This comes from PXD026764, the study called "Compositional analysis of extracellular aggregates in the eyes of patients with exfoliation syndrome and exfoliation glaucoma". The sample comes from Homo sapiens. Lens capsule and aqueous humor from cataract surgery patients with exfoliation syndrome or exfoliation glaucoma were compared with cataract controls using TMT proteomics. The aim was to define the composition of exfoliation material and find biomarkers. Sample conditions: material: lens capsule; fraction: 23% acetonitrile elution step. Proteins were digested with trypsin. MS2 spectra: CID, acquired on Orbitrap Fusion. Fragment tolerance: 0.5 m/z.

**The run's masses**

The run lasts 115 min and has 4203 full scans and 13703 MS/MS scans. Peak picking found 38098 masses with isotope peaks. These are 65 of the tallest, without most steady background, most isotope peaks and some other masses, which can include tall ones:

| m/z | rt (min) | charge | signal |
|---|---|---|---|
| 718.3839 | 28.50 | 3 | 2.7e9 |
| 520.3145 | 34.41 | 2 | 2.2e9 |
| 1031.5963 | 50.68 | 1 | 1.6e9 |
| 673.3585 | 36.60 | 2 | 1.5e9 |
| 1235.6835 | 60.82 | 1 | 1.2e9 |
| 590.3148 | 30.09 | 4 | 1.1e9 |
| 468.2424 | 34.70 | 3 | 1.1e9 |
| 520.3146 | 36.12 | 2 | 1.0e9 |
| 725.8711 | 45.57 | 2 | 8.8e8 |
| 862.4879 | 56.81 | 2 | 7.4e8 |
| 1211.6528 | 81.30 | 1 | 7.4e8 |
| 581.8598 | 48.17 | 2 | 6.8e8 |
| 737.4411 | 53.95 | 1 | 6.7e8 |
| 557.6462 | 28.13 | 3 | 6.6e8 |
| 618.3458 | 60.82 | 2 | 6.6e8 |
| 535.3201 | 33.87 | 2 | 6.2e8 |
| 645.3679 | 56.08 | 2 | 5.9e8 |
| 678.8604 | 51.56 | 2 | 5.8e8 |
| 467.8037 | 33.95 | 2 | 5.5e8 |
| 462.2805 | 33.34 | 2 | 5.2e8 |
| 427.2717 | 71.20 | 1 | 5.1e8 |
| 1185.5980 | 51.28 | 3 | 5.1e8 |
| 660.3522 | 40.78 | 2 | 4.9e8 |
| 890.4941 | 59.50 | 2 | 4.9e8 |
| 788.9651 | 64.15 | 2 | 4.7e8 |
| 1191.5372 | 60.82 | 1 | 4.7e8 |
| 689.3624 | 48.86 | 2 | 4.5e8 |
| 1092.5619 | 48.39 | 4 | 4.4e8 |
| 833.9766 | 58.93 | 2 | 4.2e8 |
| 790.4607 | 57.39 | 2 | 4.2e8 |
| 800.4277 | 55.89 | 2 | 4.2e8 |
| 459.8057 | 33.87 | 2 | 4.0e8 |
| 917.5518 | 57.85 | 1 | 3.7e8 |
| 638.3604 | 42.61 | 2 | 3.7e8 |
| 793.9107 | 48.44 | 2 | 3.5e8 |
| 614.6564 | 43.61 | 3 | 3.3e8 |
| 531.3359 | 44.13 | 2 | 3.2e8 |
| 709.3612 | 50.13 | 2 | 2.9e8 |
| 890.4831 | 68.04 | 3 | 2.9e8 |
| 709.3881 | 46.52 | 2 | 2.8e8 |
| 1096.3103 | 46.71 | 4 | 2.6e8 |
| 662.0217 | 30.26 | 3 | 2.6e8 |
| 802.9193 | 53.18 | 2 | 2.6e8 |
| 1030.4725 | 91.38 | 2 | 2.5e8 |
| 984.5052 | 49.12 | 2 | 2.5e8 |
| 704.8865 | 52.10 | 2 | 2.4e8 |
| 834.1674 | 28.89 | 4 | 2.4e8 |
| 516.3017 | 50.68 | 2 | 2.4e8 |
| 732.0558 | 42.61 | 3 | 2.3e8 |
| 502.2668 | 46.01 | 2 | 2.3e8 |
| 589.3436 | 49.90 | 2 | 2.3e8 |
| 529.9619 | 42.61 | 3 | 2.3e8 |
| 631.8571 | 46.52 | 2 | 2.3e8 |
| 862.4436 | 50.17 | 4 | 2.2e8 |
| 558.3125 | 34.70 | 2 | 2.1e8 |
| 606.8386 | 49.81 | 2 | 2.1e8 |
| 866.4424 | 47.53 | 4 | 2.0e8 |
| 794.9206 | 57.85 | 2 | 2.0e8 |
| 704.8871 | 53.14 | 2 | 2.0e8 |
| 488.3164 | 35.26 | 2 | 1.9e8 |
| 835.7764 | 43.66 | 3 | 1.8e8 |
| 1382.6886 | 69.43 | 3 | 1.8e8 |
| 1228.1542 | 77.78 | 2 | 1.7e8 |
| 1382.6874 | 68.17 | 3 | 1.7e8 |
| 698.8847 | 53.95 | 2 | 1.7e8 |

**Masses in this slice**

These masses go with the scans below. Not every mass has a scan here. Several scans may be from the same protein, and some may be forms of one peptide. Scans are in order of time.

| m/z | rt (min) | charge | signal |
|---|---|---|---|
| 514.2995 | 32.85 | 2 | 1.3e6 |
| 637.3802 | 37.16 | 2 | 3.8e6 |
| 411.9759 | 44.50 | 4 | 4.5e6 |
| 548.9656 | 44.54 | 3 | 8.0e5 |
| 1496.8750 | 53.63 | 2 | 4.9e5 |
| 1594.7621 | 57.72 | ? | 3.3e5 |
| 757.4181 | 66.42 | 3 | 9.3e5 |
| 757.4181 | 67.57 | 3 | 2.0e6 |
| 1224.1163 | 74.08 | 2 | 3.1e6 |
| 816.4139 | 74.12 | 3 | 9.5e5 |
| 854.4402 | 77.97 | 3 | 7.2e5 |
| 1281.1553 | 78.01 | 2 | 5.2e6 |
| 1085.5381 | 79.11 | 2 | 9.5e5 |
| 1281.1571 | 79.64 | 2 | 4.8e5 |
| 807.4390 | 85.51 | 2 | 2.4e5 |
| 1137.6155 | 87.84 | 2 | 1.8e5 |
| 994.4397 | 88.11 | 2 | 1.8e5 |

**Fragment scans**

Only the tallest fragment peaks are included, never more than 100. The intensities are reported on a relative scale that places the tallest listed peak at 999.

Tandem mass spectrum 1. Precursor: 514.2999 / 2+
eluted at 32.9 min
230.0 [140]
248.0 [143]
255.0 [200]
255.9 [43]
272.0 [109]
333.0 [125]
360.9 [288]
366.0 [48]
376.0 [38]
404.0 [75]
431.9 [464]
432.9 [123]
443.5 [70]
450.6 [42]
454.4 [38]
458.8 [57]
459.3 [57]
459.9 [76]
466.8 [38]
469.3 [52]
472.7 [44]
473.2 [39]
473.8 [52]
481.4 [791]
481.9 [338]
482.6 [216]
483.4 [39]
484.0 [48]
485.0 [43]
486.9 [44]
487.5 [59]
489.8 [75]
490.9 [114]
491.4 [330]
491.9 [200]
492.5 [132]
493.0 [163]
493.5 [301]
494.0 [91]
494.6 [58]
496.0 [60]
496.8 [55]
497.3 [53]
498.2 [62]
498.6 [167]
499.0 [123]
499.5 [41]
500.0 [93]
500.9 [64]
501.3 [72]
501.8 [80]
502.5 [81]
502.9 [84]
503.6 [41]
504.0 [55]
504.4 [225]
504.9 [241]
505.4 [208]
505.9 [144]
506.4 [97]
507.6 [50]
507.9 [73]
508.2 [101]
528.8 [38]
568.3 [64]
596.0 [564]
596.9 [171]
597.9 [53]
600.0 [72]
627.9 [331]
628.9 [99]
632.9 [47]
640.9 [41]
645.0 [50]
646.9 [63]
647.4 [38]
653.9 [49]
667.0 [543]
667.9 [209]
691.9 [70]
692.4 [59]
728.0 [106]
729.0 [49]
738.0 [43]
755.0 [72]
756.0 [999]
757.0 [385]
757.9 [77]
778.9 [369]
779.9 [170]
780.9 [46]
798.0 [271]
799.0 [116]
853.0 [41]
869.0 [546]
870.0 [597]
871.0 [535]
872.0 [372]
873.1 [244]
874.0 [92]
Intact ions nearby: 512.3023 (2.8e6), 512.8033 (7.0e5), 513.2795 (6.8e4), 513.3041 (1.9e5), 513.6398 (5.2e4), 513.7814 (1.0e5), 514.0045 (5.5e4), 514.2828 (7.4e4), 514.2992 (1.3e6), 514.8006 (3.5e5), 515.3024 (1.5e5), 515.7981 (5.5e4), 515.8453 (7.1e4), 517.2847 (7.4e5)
Annotated peaks: 272.0: y2, 333.0: a1, 360.9: b1, 404.0: a2, 431.9: b2, 432.9: b2 iso1, 499.0: y4, 504.9: prec-H2O^2, 528.8: b3, 596.0: y5, 596.9: y5 iso1, 627.9: b4, 628.9: b4 iso1, 667.0: y6, 667.9: y6 iso1, 738.0: b5-H2O, 756.0: b5, 757.0: b5 iso1, 853.0: b6
Possible identities:
  [TMT6plex]-MAPVQPR (high, 90%)

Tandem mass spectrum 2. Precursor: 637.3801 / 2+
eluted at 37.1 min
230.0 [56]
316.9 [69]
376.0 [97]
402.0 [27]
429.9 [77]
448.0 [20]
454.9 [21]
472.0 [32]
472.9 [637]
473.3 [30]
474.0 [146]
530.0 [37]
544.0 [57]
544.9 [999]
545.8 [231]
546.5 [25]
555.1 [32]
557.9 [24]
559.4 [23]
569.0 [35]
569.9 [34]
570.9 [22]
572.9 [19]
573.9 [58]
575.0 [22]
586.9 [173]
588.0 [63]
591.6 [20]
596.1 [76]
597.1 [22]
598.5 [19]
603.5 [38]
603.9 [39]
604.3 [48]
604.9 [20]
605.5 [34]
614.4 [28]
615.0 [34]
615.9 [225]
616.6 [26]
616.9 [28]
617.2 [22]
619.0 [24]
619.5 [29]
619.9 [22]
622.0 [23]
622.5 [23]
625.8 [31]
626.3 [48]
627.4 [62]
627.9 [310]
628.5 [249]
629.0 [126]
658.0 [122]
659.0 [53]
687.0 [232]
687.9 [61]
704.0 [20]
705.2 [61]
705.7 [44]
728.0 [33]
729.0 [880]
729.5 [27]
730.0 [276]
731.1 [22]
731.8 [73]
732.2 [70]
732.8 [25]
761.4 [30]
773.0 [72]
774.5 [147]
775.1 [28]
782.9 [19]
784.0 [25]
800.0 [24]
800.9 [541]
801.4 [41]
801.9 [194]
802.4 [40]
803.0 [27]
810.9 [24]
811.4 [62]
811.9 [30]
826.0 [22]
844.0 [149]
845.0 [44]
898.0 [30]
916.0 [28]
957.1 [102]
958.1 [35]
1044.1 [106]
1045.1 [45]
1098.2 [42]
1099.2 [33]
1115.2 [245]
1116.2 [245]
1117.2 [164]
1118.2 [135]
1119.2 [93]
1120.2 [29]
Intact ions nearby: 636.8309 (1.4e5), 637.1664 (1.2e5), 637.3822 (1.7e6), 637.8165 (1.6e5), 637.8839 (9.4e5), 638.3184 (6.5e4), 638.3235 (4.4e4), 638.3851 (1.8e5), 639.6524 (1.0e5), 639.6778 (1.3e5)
Annotated peaks: 316.9: b1, 376.0: y1, 402.0: a2, 429.9: b2, 454.9: y2-H2O, 472.9: y2, 544.9: b3, 545.8: b3 iso1, 569.0: y3-H2O, 586.9: y3, 615.9: b4, 627.9: prec-H2O^2, 658.0: y4, 687.0: b5, 687.9: b5 iso1, 729.0: y5, 800.9: b6, 826.0: y6-H2O, 844.0: y6, 845.0: y6 iso1, 898.0: b7, 957.1: y7, 958.1: y7 iso1
Possible identities:
  [TMT6plex]-SLDAANPK[TMT6plex] (very high, 98%)

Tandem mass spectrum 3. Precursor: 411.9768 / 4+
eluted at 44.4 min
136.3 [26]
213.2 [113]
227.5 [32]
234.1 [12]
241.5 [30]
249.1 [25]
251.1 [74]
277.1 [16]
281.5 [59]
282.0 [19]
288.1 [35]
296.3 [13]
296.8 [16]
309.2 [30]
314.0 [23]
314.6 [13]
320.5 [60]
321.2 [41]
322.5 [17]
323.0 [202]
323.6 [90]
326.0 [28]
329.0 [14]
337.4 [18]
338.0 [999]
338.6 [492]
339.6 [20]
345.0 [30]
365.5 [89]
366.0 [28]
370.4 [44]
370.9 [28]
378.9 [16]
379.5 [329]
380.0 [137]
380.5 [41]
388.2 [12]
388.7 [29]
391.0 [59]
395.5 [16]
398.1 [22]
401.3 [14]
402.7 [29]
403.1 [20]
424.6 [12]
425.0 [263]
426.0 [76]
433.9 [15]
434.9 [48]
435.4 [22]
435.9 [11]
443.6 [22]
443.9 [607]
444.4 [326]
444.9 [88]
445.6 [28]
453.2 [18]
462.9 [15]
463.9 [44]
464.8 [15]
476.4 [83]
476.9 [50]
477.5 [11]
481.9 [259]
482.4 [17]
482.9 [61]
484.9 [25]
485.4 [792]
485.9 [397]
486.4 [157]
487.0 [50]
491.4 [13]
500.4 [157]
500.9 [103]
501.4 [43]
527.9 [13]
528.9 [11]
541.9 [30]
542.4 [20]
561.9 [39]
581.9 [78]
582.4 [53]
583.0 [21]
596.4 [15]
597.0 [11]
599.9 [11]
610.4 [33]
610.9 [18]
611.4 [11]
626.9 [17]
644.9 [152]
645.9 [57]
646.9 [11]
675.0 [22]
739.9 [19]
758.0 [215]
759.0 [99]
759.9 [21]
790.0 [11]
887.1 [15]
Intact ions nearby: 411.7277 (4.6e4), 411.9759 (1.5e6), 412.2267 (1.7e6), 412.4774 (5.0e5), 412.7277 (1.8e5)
Annotated peaks: 213.2: y3^2, 323.0: b3^2, 338.0: y5^2, 345.0: b1, 379.5: b4^2, 425.0: y3, 426.0: y3 iso1, 443.9: y7^2, 476.4: b6-H2O^2, 481.9: b2, 485.4: b6^2, 500.4: y8^2, 561.9: y4, 644.9: b3, 645.9: b3 iso1, 675.0: y5, 758.0: b4, 759.0: b4 iso1
Possible identities:
  [TMT6plex]-DHYLPDLHHLR (very high, 99%)

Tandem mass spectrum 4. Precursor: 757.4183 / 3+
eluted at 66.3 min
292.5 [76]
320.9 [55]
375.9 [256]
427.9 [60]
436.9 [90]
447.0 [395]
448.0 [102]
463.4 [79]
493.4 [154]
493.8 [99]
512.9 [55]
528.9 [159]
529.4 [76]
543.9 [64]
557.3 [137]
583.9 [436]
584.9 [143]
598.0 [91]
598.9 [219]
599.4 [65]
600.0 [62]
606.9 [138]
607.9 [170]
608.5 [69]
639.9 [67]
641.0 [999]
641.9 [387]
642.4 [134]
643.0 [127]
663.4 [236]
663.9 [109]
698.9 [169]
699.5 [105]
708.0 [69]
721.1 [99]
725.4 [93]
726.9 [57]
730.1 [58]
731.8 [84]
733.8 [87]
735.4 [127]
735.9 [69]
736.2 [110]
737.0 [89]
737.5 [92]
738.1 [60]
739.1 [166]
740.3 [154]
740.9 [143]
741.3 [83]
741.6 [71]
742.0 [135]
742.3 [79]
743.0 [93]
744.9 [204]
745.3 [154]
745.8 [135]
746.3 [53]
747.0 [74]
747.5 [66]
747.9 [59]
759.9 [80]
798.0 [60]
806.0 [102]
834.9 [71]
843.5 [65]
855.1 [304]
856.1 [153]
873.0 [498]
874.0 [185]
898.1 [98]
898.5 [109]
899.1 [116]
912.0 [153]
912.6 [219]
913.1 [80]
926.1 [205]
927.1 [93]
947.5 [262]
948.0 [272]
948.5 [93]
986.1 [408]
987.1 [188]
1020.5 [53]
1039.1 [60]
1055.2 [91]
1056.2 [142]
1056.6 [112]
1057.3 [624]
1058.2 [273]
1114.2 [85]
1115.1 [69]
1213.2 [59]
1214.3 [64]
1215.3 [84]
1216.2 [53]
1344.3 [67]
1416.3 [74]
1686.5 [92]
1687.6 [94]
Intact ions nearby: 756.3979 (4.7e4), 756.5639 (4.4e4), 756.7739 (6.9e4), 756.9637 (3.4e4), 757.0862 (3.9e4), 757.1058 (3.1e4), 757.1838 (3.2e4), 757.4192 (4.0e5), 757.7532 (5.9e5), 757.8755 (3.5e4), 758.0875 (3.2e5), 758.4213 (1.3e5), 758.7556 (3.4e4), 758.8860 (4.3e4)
Annotated peaks: 292.5: y3^2, 320.9: y4^2, 375.9: y1, 447.0: y2, 448.0: y2 iso1, 463.4: y7^2, 557.3: b9^2, 583.9: y3, 584.9: y3 iso1, 598.0: y10-H2O^2, 606.9: y10^2, 607.9: b10^2, 641.0: y4, 641.9: y4 iso1, 642.4: y11^2 or y17^3, 698.9: y12^2 or b12-H2O^2, 708.0: b12^2, 759.9: b5, 806.0: b14-H2O^2, 843.5: b15^2, 855.1: y6, 873.0: b6, 874.0: b6 iso1, 899.1: y16^2, 912.6: b16^2, 926.1: y7, 927.1: y7 iso1, 948.0: b17^2, 986.1: b7, 987.1: b7 iso1, 1055.2: y8, 1057.3: b8, 1058.2: b8 iso1, 1114.2: b9, 1115.1: b9 iso1, 1213.2: y10, 1215.3: b10, 1216.2: b10 iso1, 1344.3: b11, 1686.5: b15, 1687.6: b15 iso1
Possible identities:
  [TMT6plex]-DQ[Deamidated]ASQLLAGTEATLGHAK[TMT6plex] (low, 55%)
  [TMT6plex]-DQASQ[Deamidated]LLAGTEATLGHAK[TMT6plex] (very low, 35%)
  [TMT6plex]-DQASQLLAGTEATLGHAK[TMT6plex] selected as M+1 (very low, 5%)

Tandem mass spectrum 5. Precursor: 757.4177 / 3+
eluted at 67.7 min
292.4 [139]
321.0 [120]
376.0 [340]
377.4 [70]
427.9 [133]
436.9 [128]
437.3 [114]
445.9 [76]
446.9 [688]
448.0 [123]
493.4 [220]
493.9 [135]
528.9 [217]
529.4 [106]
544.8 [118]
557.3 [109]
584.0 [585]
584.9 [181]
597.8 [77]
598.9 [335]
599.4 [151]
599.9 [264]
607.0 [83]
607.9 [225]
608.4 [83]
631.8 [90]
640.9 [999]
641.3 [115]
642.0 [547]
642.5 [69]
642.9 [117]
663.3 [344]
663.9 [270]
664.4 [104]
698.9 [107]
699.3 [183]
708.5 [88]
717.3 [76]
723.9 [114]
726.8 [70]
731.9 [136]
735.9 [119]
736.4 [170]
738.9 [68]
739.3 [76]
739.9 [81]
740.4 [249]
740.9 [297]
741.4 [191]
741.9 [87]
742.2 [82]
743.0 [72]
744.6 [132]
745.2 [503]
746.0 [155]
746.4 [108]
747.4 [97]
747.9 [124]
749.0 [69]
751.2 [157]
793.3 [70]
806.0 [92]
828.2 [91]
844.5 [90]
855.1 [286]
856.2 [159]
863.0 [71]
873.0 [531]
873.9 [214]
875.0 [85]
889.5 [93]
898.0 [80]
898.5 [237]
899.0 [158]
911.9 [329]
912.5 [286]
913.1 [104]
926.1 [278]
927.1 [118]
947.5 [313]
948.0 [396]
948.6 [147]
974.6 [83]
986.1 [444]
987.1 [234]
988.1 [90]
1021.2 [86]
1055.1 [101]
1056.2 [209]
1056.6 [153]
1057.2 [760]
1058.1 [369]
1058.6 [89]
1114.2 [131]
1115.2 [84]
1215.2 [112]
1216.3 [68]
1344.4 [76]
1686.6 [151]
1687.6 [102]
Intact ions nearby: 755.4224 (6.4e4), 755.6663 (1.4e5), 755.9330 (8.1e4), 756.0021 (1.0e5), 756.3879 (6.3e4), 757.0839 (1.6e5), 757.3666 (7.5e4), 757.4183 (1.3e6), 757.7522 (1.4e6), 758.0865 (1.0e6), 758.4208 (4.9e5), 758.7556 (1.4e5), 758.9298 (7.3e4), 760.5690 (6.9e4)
Annotated peaks: 292.4: y3^2, 321.0: y4^2, 376.0: y1, 377.4: y5^2, 445.9: a2, 446.9: y2, 448.0: y2 iso1, 544.8: b3, 584.0: y3, 584.9: y3 iso1, 597.8: y10-H2O^2, 598.9: b10-H2O^2, 607.0: y10^2, 607.9: b10^2, 631.8: b4, 640.9: y4, 663.3: b11-H2O^2, 699.3: y12^2 or b12-H2O^2, 708.5: b12^2, 751.2: prec-H2O^3, 855.1: y6, 856.2: y6 iso1, 863.0: y15^2, 873.0: b6, 873.9: b6 iso1, 898.5: y16^2, 926.1: y7, 927.1: y7 iso1, 948.0: b17^2, 986.1: b7, 987.1: b7 iso1, 1055.1: y8, 1057.2: b8, 1058.1: b8 iso1, 1114.2: b9, 1115.2: b9 iso1, 1215.2: b10, 1216.3: b10 iso1, 1344.4: b11, 1686.6: b15, 1687.6: b15 iso1
Possible identities:
  [TMT6plex]-DQ[Deamidated]ASQLLAGTEATLGHAK[TMT6plex] (high, 90%)

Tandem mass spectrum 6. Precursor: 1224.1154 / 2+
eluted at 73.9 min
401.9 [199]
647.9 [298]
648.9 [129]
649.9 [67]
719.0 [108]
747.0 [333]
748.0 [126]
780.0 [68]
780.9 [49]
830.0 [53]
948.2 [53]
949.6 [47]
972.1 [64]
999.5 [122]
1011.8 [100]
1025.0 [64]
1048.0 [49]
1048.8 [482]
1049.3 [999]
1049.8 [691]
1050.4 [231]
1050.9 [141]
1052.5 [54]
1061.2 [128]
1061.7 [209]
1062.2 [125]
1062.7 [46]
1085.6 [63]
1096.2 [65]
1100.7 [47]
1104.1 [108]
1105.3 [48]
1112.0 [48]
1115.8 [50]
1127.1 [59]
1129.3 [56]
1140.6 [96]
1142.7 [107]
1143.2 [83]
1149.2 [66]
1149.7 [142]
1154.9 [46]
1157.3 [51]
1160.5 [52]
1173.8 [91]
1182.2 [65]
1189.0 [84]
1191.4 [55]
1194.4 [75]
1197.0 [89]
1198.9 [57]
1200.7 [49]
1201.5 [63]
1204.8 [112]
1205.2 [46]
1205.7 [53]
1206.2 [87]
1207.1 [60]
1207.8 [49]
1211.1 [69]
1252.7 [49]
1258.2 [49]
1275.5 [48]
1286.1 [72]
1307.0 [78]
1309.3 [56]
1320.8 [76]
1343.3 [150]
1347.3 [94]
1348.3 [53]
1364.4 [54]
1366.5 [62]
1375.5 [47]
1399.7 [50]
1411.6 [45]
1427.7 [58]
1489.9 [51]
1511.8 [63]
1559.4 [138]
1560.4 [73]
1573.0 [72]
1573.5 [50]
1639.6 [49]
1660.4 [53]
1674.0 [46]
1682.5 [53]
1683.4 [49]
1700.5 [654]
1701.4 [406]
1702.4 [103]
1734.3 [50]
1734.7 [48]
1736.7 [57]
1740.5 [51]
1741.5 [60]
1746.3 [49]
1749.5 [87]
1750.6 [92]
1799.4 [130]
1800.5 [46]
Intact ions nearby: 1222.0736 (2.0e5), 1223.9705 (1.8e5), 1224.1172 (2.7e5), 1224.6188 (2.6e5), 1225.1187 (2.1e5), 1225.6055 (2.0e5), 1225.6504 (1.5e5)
Annotated peaks: 401.9: b2, 647.9: b4, 648.9: b4 iso1, 719.0: a5, 747.0: b5, 748.0: b5 iso1, 1104.1: b8, 1105.3: b8 iso1, 1191.4: b9, 1343.3: y12, 1347.3: b10, 1348.3: b10 iso1, 1559.4: b12, 1560.4: b12 iso1, 1682.5: y15-H2O, 1700.5: y15, 1701.4: y15 iso1, 1740.5: b14-NH3, 1741.5: b14-NH3 iso1, 1799.4: y16, 1800.5: y16 iso1
Possible identities:
  [TMT6plex]-GDVFVPMESRPDVVLQGNQM (very high, 99%)

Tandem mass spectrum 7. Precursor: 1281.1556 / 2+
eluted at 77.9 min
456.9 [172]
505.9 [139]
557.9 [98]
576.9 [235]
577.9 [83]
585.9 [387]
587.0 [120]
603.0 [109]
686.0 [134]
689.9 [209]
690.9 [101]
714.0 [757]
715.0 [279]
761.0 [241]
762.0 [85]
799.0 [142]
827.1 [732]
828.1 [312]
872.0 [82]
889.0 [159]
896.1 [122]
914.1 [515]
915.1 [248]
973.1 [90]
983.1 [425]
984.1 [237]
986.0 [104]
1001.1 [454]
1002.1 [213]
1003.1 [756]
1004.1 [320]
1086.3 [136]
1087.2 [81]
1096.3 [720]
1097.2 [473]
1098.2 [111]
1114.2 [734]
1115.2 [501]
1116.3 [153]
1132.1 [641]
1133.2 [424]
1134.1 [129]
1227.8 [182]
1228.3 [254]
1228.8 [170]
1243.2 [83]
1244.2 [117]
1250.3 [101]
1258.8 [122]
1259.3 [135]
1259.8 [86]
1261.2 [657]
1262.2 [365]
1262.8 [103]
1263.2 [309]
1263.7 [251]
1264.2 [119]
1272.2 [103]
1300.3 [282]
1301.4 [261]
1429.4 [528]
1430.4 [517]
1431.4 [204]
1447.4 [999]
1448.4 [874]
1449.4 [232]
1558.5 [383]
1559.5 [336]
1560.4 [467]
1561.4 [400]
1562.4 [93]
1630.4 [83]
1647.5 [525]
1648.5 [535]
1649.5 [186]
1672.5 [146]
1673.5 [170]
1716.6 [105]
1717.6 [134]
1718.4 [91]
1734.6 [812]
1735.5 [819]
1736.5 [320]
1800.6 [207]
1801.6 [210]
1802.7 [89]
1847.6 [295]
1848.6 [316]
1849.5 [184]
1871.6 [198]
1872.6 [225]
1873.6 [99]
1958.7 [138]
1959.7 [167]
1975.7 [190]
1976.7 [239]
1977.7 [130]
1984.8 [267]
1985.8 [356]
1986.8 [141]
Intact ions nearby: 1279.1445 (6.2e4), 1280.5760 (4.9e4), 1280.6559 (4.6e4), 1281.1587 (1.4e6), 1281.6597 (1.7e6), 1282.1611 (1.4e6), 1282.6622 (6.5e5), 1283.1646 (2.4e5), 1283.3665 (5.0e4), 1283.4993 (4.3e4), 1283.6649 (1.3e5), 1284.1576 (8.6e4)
Annotated peaks: 456.9: b2, 505.9: y4, 557.9: a3, 576.9: y5, 577.9: y5 iso1, 585.9: b3, 587.0: b3 iso1, 686.0: a4, 689.9: y6, 690.9: y6 iso1, 714.0: b4, 715.0: b4 iso1, 761.0: y7, 762.0: y7 iso1, 799.0: a5, 827.1: b5, 828.1: b5 iso1, 889.0: y8, 896.1: b6-H2O, 914.1: b6, 915.1: b6 iso1, 973.1: a7, 983.1: b7-H2O, 1001.1: b7, 1002.1: b7 iso1, 1003.1: y9, 1004.1: y9 iso1, 1086.3: a8, 1096.3: b8-H2O, 1097.2: b8-H2O iso1, 1114.2: b8, 1115.2: b8 iso1, 1132.1: y10, 1133.2: y10 iso1, 1243.2: y11-H2O, 1244.2: y11-NH3, 1261.2: y11, 1262.2: y11 iso1, 1300.3: b9, 1301.4: b9 iso1, 1429.4: b10, 1430.4: b10 iso1, 1447.4: y12, 1448.4: y12 iso1, 1558.5: b11, 1559.5: b11 iso1, 1560.4: y13, 1561.4: y13 iso1, 1630.4: y14-NH3, 1647.5: y14, 1648.5: y14 iso1, 1672.5: b12, 1673.5: b12 iso1, 1734.6: y15, 1735.5: y15 iso1, 1800.6: b13, 1801.6: b13 iso1, 1847.6: y16, 1848.6: y16 iso1, 1871.6: b14, 1872.6: b14 iso1, 1975.7: y17, 1976.7: y17 iso1, 1984.8: b15, 1985.8: b15 iso1
Possible identities:
  [TMT6plex]-VQEQLSSLWEENQALATQ[Deamidated]TR (high, 85%)
  [TMT6plex]-VQEQLSSLWEENQ[Deamidated]ALATQTR (very low, 5%)
Positional isomers that this scan does not fully resolve.

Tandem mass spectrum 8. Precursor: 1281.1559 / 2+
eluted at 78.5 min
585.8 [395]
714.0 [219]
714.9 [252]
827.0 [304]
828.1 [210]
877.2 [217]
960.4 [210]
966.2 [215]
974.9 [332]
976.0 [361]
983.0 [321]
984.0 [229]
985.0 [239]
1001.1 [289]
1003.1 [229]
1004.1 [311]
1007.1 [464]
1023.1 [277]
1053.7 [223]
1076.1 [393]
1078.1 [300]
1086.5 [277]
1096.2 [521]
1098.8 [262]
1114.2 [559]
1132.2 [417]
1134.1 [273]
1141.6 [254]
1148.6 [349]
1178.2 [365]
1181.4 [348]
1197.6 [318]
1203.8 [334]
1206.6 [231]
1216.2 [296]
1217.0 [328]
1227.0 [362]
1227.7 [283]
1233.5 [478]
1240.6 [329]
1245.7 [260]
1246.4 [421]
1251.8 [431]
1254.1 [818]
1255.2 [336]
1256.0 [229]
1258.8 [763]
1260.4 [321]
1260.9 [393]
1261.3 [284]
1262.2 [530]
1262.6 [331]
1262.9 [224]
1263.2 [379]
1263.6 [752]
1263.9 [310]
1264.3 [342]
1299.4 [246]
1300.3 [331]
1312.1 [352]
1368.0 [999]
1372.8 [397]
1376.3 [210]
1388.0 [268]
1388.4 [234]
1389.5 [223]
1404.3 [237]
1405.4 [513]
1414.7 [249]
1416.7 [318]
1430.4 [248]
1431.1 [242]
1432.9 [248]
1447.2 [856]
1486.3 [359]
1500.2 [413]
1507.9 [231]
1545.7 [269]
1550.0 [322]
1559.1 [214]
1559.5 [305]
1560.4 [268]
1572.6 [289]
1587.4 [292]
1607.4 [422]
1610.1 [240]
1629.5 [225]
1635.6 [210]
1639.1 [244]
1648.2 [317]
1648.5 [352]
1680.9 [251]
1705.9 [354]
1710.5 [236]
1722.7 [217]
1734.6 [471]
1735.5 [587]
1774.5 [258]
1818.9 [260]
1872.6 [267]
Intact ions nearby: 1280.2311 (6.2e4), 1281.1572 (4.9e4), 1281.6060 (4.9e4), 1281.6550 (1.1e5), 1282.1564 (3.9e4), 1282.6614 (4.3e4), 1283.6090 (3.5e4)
Annotated peaks: 714.0: b4, 827.0: b5, 1001.1: b7, 1003.1: y9, 1096.2: b8-H2O, 1114.2: b8, 1132.2: y10, 1300.3: b9, 1430.4: y12-NH3, 1447.2: y12, 1629.5: y14-H2O, 1734.6: y15, 1735.5: y15 iso1, 1872.6: b14
Possible identities:
  [TMT6plex]-VQEQLSSLWEENQ[Deamidated]ALATQTR (very low, 15%)
  [TMT6plex]-VQEQLSSLWEENQALATQ[Deamidated]TR (very low, 10%)
  [TMT6plex]-VQEQLSSLWEEN[Deamidated]QALATQTR (very low, 5%)
Positional isomers that this scan does not fully resolve.

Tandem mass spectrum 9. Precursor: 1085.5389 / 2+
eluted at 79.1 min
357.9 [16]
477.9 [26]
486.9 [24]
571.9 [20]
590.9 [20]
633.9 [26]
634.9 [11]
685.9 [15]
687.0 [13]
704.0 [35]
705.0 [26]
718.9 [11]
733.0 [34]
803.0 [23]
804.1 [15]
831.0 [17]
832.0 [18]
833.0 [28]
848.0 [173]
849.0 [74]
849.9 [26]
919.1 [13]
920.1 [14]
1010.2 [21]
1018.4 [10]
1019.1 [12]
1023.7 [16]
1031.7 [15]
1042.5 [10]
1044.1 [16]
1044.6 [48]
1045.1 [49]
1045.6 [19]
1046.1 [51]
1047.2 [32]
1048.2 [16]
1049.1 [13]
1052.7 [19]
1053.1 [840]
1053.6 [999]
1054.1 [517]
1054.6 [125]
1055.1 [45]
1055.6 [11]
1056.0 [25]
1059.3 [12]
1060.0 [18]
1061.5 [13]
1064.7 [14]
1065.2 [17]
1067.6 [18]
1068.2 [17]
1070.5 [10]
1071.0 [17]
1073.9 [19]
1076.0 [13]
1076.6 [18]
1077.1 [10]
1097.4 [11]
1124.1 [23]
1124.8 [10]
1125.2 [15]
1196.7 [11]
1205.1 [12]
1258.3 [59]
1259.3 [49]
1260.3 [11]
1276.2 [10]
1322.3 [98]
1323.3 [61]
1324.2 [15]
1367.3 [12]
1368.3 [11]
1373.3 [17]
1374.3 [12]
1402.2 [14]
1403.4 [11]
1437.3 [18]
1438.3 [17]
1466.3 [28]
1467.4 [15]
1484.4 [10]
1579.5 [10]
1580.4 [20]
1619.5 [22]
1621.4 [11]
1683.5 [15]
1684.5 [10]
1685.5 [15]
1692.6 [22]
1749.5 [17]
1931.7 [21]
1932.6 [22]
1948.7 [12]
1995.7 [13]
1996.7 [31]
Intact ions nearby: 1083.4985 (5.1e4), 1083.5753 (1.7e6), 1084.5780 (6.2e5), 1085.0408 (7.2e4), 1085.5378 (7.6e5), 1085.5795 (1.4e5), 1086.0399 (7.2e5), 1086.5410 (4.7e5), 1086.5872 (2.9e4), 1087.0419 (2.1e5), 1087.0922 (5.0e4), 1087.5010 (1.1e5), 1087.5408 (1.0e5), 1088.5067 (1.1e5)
Annotated peaks: 477.9: y4, 486.9: b2, 590.9: y5, 633.9: b3, 634.9: b3 iso1, 704.0: y6, 733.0: b4, 803.0: y7, 804.1: y7 iso1, 848.0: b5, 849.0: b5 iso1, 1046.1: y9, 1047.2: y9 iso1, 1124.1: b7, 1322.3: y11, 1323.3: y11 iso1, 1466.3: b10, 1467.4: b10 iso1, 1692.6: b12
Possible identities:
  [TMT6plex]-QEFVDM[Oxidation]EGWVLLSTDR (high, 90%)

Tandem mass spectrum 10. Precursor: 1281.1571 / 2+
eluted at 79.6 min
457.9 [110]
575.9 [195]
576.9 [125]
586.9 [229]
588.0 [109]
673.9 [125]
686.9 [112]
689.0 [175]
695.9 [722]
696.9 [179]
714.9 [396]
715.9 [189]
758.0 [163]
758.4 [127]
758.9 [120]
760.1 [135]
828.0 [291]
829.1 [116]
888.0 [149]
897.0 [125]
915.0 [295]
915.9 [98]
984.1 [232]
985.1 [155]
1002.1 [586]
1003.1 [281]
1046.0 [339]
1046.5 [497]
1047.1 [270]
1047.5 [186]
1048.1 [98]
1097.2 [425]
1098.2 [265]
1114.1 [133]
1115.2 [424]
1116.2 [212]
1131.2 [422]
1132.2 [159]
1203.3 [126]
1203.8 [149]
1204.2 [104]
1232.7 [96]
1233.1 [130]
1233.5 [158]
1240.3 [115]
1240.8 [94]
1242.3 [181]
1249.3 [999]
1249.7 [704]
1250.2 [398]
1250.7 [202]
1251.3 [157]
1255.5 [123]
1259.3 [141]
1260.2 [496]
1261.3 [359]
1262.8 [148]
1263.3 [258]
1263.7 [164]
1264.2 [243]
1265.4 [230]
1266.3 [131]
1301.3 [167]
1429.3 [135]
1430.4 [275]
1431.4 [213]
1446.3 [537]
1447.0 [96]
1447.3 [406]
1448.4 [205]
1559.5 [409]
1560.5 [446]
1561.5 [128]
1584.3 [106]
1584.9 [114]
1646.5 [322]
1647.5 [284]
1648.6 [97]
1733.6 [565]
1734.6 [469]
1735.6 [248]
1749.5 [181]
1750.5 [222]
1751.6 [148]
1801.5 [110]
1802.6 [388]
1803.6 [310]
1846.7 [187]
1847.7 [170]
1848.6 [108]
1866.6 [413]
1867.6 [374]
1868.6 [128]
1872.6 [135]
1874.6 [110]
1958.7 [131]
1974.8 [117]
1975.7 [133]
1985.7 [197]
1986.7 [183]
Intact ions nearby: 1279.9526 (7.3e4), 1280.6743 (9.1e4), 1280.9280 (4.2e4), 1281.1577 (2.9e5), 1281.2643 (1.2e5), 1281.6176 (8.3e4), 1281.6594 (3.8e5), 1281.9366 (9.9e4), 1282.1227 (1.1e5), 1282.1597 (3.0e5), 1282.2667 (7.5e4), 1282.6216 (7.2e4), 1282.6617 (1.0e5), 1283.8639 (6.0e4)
Annotated peaks: 457.9: b2, 575.9: y5, 586.9: b3, 588.0: b3 iso1, 686.9: a4, 689.0: y6, 714.9: b4, 715.9: b4 iso1, 760.1: y7, 828.0: b5, 829.1: b5 iso1, 888.0: y8, 897.0: b6-H2O, 915.0: b6, 915.9: b6 iso1, 984.1: b7-H2O or y9-H2O, 1002.1: y9 or b7, 1097.2: b8-H2O, 1114.1: y10-NH3, 1115.2: b8, 1116.2: b8 iso1, 1131.2: y10, 1132.2: y10 iso1, 1242.3: y11-H2O, 1260.2: y11, 1261.3: y11 iso1, 1301.3: b9, 1429.3: y12-NH3, 1430.4: b10, 1431.4: b10 iso1, 1446.3: y12, 1559.5: y13, 1560.5: y13 iso1, 1646.5: y14, 1647.5: y14 iso1, 1733.6: y15, 1734.6: y15 iso1, 1801.5: b13, 1846.7: y16, 1847.7: y16 iso1, 1872.6: b14, 1974.8: y17, 1975.7: y17 iso1, 1985.7: b15, 1986.7: b15 iso1
Possible identities:
  [TMT6plex]-VQ[Deamidated]EQLSSLWEENQALATQTR (moderate, 80%)
  [TMT6plex]-VQEQ[Deamidated]LSSLWEENQALATQTR (very low, 15%)
Positional isomers that this scan does not fully resolve.

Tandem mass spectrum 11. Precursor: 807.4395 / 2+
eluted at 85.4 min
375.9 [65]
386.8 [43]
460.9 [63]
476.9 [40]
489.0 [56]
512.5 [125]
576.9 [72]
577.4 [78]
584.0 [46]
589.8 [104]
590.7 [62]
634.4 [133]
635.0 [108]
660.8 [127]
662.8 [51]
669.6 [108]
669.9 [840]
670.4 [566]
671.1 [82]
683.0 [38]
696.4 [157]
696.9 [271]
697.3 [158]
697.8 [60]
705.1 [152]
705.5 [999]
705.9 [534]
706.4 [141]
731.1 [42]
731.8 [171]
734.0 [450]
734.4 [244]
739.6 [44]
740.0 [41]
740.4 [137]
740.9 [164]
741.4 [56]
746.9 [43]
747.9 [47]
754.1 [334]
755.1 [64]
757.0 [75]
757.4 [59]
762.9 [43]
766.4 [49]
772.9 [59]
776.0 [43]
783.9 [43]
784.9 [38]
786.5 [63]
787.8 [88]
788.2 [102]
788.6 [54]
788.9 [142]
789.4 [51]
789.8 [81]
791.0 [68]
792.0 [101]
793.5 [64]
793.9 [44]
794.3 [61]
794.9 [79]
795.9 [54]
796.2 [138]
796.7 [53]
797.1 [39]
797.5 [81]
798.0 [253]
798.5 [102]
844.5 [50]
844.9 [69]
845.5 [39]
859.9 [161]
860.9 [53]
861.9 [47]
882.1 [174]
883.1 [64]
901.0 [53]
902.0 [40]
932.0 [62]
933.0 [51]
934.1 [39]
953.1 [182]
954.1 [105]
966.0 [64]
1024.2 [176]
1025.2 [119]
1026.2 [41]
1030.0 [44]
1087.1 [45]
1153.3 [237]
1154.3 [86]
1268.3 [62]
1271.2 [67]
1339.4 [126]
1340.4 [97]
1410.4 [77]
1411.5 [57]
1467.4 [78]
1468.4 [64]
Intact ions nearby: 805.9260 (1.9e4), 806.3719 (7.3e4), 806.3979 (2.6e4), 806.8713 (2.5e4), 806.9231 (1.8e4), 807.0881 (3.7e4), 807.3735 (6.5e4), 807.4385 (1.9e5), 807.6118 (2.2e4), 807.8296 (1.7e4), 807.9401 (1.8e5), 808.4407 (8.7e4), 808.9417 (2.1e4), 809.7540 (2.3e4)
Annotated peaks: 460.9: y5, 584.0: b3, 589.8: y6, 660.8: y7, 731.8: y8, 754.1: b5, 755.1: b5 iso1, 798.0: prec-H2O^2, 882.1: b6, 883.1: b6 iso1, 1024.2: b8, 1025.2: b8 iso1, 1030.0: y11, 1153.3: b9, 1154.3: b9 iso1, 1268.3: b10, 1271.2: y13, 1339.4: b11, 1340.4: b11 iso1, 1410.4: b12, 1411.5: b12 iso1, 1467.4: b13, 1468.4: b13 iso1
Possible identities:
  [TMT6plex]-ILQAVQAAEDAAGQ (high, 85%)

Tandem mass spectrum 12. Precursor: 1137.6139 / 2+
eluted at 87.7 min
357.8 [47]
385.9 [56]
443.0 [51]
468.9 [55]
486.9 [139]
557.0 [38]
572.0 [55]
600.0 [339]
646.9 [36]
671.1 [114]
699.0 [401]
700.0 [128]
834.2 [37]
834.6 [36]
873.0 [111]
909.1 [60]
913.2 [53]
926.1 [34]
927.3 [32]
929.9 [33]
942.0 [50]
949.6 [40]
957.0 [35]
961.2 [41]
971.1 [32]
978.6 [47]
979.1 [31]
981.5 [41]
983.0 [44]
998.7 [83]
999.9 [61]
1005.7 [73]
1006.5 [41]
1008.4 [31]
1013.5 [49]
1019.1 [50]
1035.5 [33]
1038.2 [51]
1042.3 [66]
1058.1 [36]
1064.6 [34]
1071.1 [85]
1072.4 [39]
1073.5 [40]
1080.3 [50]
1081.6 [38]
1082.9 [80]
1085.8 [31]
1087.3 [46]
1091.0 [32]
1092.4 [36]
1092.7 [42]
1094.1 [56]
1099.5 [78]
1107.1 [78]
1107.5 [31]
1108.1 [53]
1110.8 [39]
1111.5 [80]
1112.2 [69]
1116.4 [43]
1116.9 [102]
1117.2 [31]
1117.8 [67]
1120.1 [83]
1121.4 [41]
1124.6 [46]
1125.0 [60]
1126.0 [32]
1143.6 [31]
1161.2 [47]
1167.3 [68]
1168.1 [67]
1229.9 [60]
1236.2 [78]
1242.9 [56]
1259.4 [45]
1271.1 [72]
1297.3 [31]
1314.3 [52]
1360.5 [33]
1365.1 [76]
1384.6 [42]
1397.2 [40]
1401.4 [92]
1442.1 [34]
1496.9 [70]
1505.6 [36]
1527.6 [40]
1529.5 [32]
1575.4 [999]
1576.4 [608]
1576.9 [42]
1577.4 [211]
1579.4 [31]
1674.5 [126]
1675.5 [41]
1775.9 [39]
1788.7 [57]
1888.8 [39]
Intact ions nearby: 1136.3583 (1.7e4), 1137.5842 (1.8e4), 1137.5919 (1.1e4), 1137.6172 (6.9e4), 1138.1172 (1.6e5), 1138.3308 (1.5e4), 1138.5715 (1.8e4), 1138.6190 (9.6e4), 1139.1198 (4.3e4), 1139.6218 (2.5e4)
Annotated peaks: 357.8: a2, 385.9: b2, 468.9: b3-H2O, 486.9: b3, 572.0: a4, 600.0: b4, 646.9: y5, 671.1: a5, 699.0: b5, 700.0: b5 iso1, 873.0: y7, 1038.2: b8, 1107.1: y9, 1167.3: b9, 1236.2: y10, 1314.3: b10, 1401.4: b11, 1575.4: y13, 1576.4: y13 iso1, 1674.5: y14, 1675.5: y14 iso1
Possible identities:
  [TMT6plex]-GVTLVPIEEFSPEFVEPR (high, 95%)

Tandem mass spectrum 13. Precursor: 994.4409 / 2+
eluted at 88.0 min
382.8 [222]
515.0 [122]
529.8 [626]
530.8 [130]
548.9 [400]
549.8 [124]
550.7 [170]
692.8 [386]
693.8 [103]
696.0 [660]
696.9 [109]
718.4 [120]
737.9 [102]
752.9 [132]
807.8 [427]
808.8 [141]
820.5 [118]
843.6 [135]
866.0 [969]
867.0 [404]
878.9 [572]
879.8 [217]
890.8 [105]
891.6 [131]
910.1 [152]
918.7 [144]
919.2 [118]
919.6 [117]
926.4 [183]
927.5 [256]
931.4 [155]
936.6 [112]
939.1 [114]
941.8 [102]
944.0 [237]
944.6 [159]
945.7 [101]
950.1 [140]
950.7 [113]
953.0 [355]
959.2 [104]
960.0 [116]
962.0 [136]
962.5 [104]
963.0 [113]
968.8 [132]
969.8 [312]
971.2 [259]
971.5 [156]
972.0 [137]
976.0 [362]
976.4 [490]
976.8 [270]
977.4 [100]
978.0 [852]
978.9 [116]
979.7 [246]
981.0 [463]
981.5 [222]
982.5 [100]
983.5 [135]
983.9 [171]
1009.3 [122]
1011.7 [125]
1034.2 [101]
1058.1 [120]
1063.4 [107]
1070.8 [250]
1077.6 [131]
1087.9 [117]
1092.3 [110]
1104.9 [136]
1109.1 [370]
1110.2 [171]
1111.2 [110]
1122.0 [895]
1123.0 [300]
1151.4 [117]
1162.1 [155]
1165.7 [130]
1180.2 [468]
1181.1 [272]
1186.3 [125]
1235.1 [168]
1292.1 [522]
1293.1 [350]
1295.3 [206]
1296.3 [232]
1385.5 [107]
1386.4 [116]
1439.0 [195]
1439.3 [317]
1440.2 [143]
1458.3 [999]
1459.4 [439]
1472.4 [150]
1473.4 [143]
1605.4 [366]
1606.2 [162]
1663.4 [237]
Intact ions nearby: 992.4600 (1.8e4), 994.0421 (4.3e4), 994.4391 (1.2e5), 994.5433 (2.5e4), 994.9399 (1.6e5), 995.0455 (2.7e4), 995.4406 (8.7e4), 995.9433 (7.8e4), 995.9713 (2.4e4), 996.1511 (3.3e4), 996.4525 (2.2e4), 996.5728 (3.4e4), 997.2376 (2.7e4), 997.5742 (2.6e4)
Annotated peaks: 382.8: y3, 529.8: y4, 530.8: y4 iso1, 548.9: b3, 549.8: b3 iso1, 692.8: y5, 693.8: y5 iso1, 696.0: b4, 696.9: b4 iso1, 752.9: b5, 866.0: b6, 867.0: b6 iso1, 878.9: y7, 879.8: y7 iso1, 981.0: b7, 1109.1: b8, 1110.2: b8 iso1, 1122.0: y9, 1123.0: y9 iso1, 1162.1: b9-H2O, 1180.2: b9, 1181.1: b9 iso1, 1235.1: y10, 1292.1: y11, 1293.1: y11 iso1, 1295.3: b10, 1439.3: y12, 1458.3: b11, 1459.4: b11 iso1, 1605.4: b12, 1606.2: b12 iso1
Possible identities:
  [TMT6plex]-DGFFGLDQADYFGC[Trioxidation]R (high, 85%)

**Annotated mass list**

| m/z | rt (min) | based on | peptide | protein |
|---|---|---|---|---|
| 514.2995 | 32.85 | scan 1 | [TMT6plex]-MAPVQPR | LAMA5 |
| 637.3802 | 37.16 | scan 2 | [TMT6plex]-SLDAANPK[TMT6plex] | LAMA5 |
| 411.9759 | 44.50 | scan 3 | [TMT6plex]-DHYLPDLHHLR | LAMA5 |
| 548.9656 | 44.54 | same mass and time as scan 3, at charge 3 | [TMT6plex]-DHYLPDLHHLR | LAMA5 |
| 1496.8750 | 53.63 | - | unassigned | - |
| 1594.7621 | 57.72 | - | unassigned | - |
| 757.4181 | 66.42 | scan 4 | [TMT6plex]-DQ[Deamidated]ASQLLAGTEATLGHAK[TMT6plex] (modification uncertain) | LAMA5 |
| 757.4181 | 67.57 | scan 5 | [TMT6plex]-DQ[Deamidated]ASQLLAGTEATLGHAK[TMT6plex] | LAMA5 |
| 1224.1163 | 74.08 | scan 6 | [TMT6plex]-GDVFVPMESRPDVVLQGNQM | LAMA5 |
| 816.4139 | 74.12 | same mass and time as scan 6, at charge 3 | [TMT6plex]-GDVFVPMESRPDVVLQGNQM | LAMA5 |
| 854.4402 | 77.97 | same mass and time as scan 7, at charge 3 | [TMT6plex]-VQEQLSSLWEENQALATQ[Deamidated]TR (site uncertain) | LAMA5 |
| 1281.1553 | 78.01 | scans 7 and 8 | [TMT6plex]-VQEQLSSLWEENQALATQ[Deamidated]TR (site uncertain) | LAMA5 |
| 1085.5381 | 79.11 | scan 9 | [TMT6plex]-QEFVDM[Oxidation]EGWVLLSTDR | LAMA5 |
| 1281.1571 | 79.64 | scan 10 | [TMT6plex]-VQ[Deamidated]EQLSSLWEENQALATQTR (site uncertain) | LAMA5 |
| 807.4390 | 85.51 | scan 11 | [TMT6plex]-ILQAVQAAEDAAGQ | LAMA5 |
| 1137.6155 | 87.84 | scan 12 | [TMT6plex]-GVTLVPIEEFSPEFVEPR | LAMA5 |
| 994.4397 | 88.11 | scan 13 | [TMT6plex]-DGFFGLDQADYFGC[Trioxidation]R | LAMA5 |

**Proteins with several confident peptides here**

- Scans 1, 2, 3, 4, 5, 6, 7, 9, 10, 11, 12 and 13: 10 peptides of Laminin subunit alpha-5 (LAMA5, O15230). These scans cover residues 813-827, 865-875, 909-915, 1186-1203, 1616-1623, 1645-1660, 1723-1742, 2259-2276, 2352-2371 and 2528-2541 of its 3695 residues. Scan 8 may belong here too.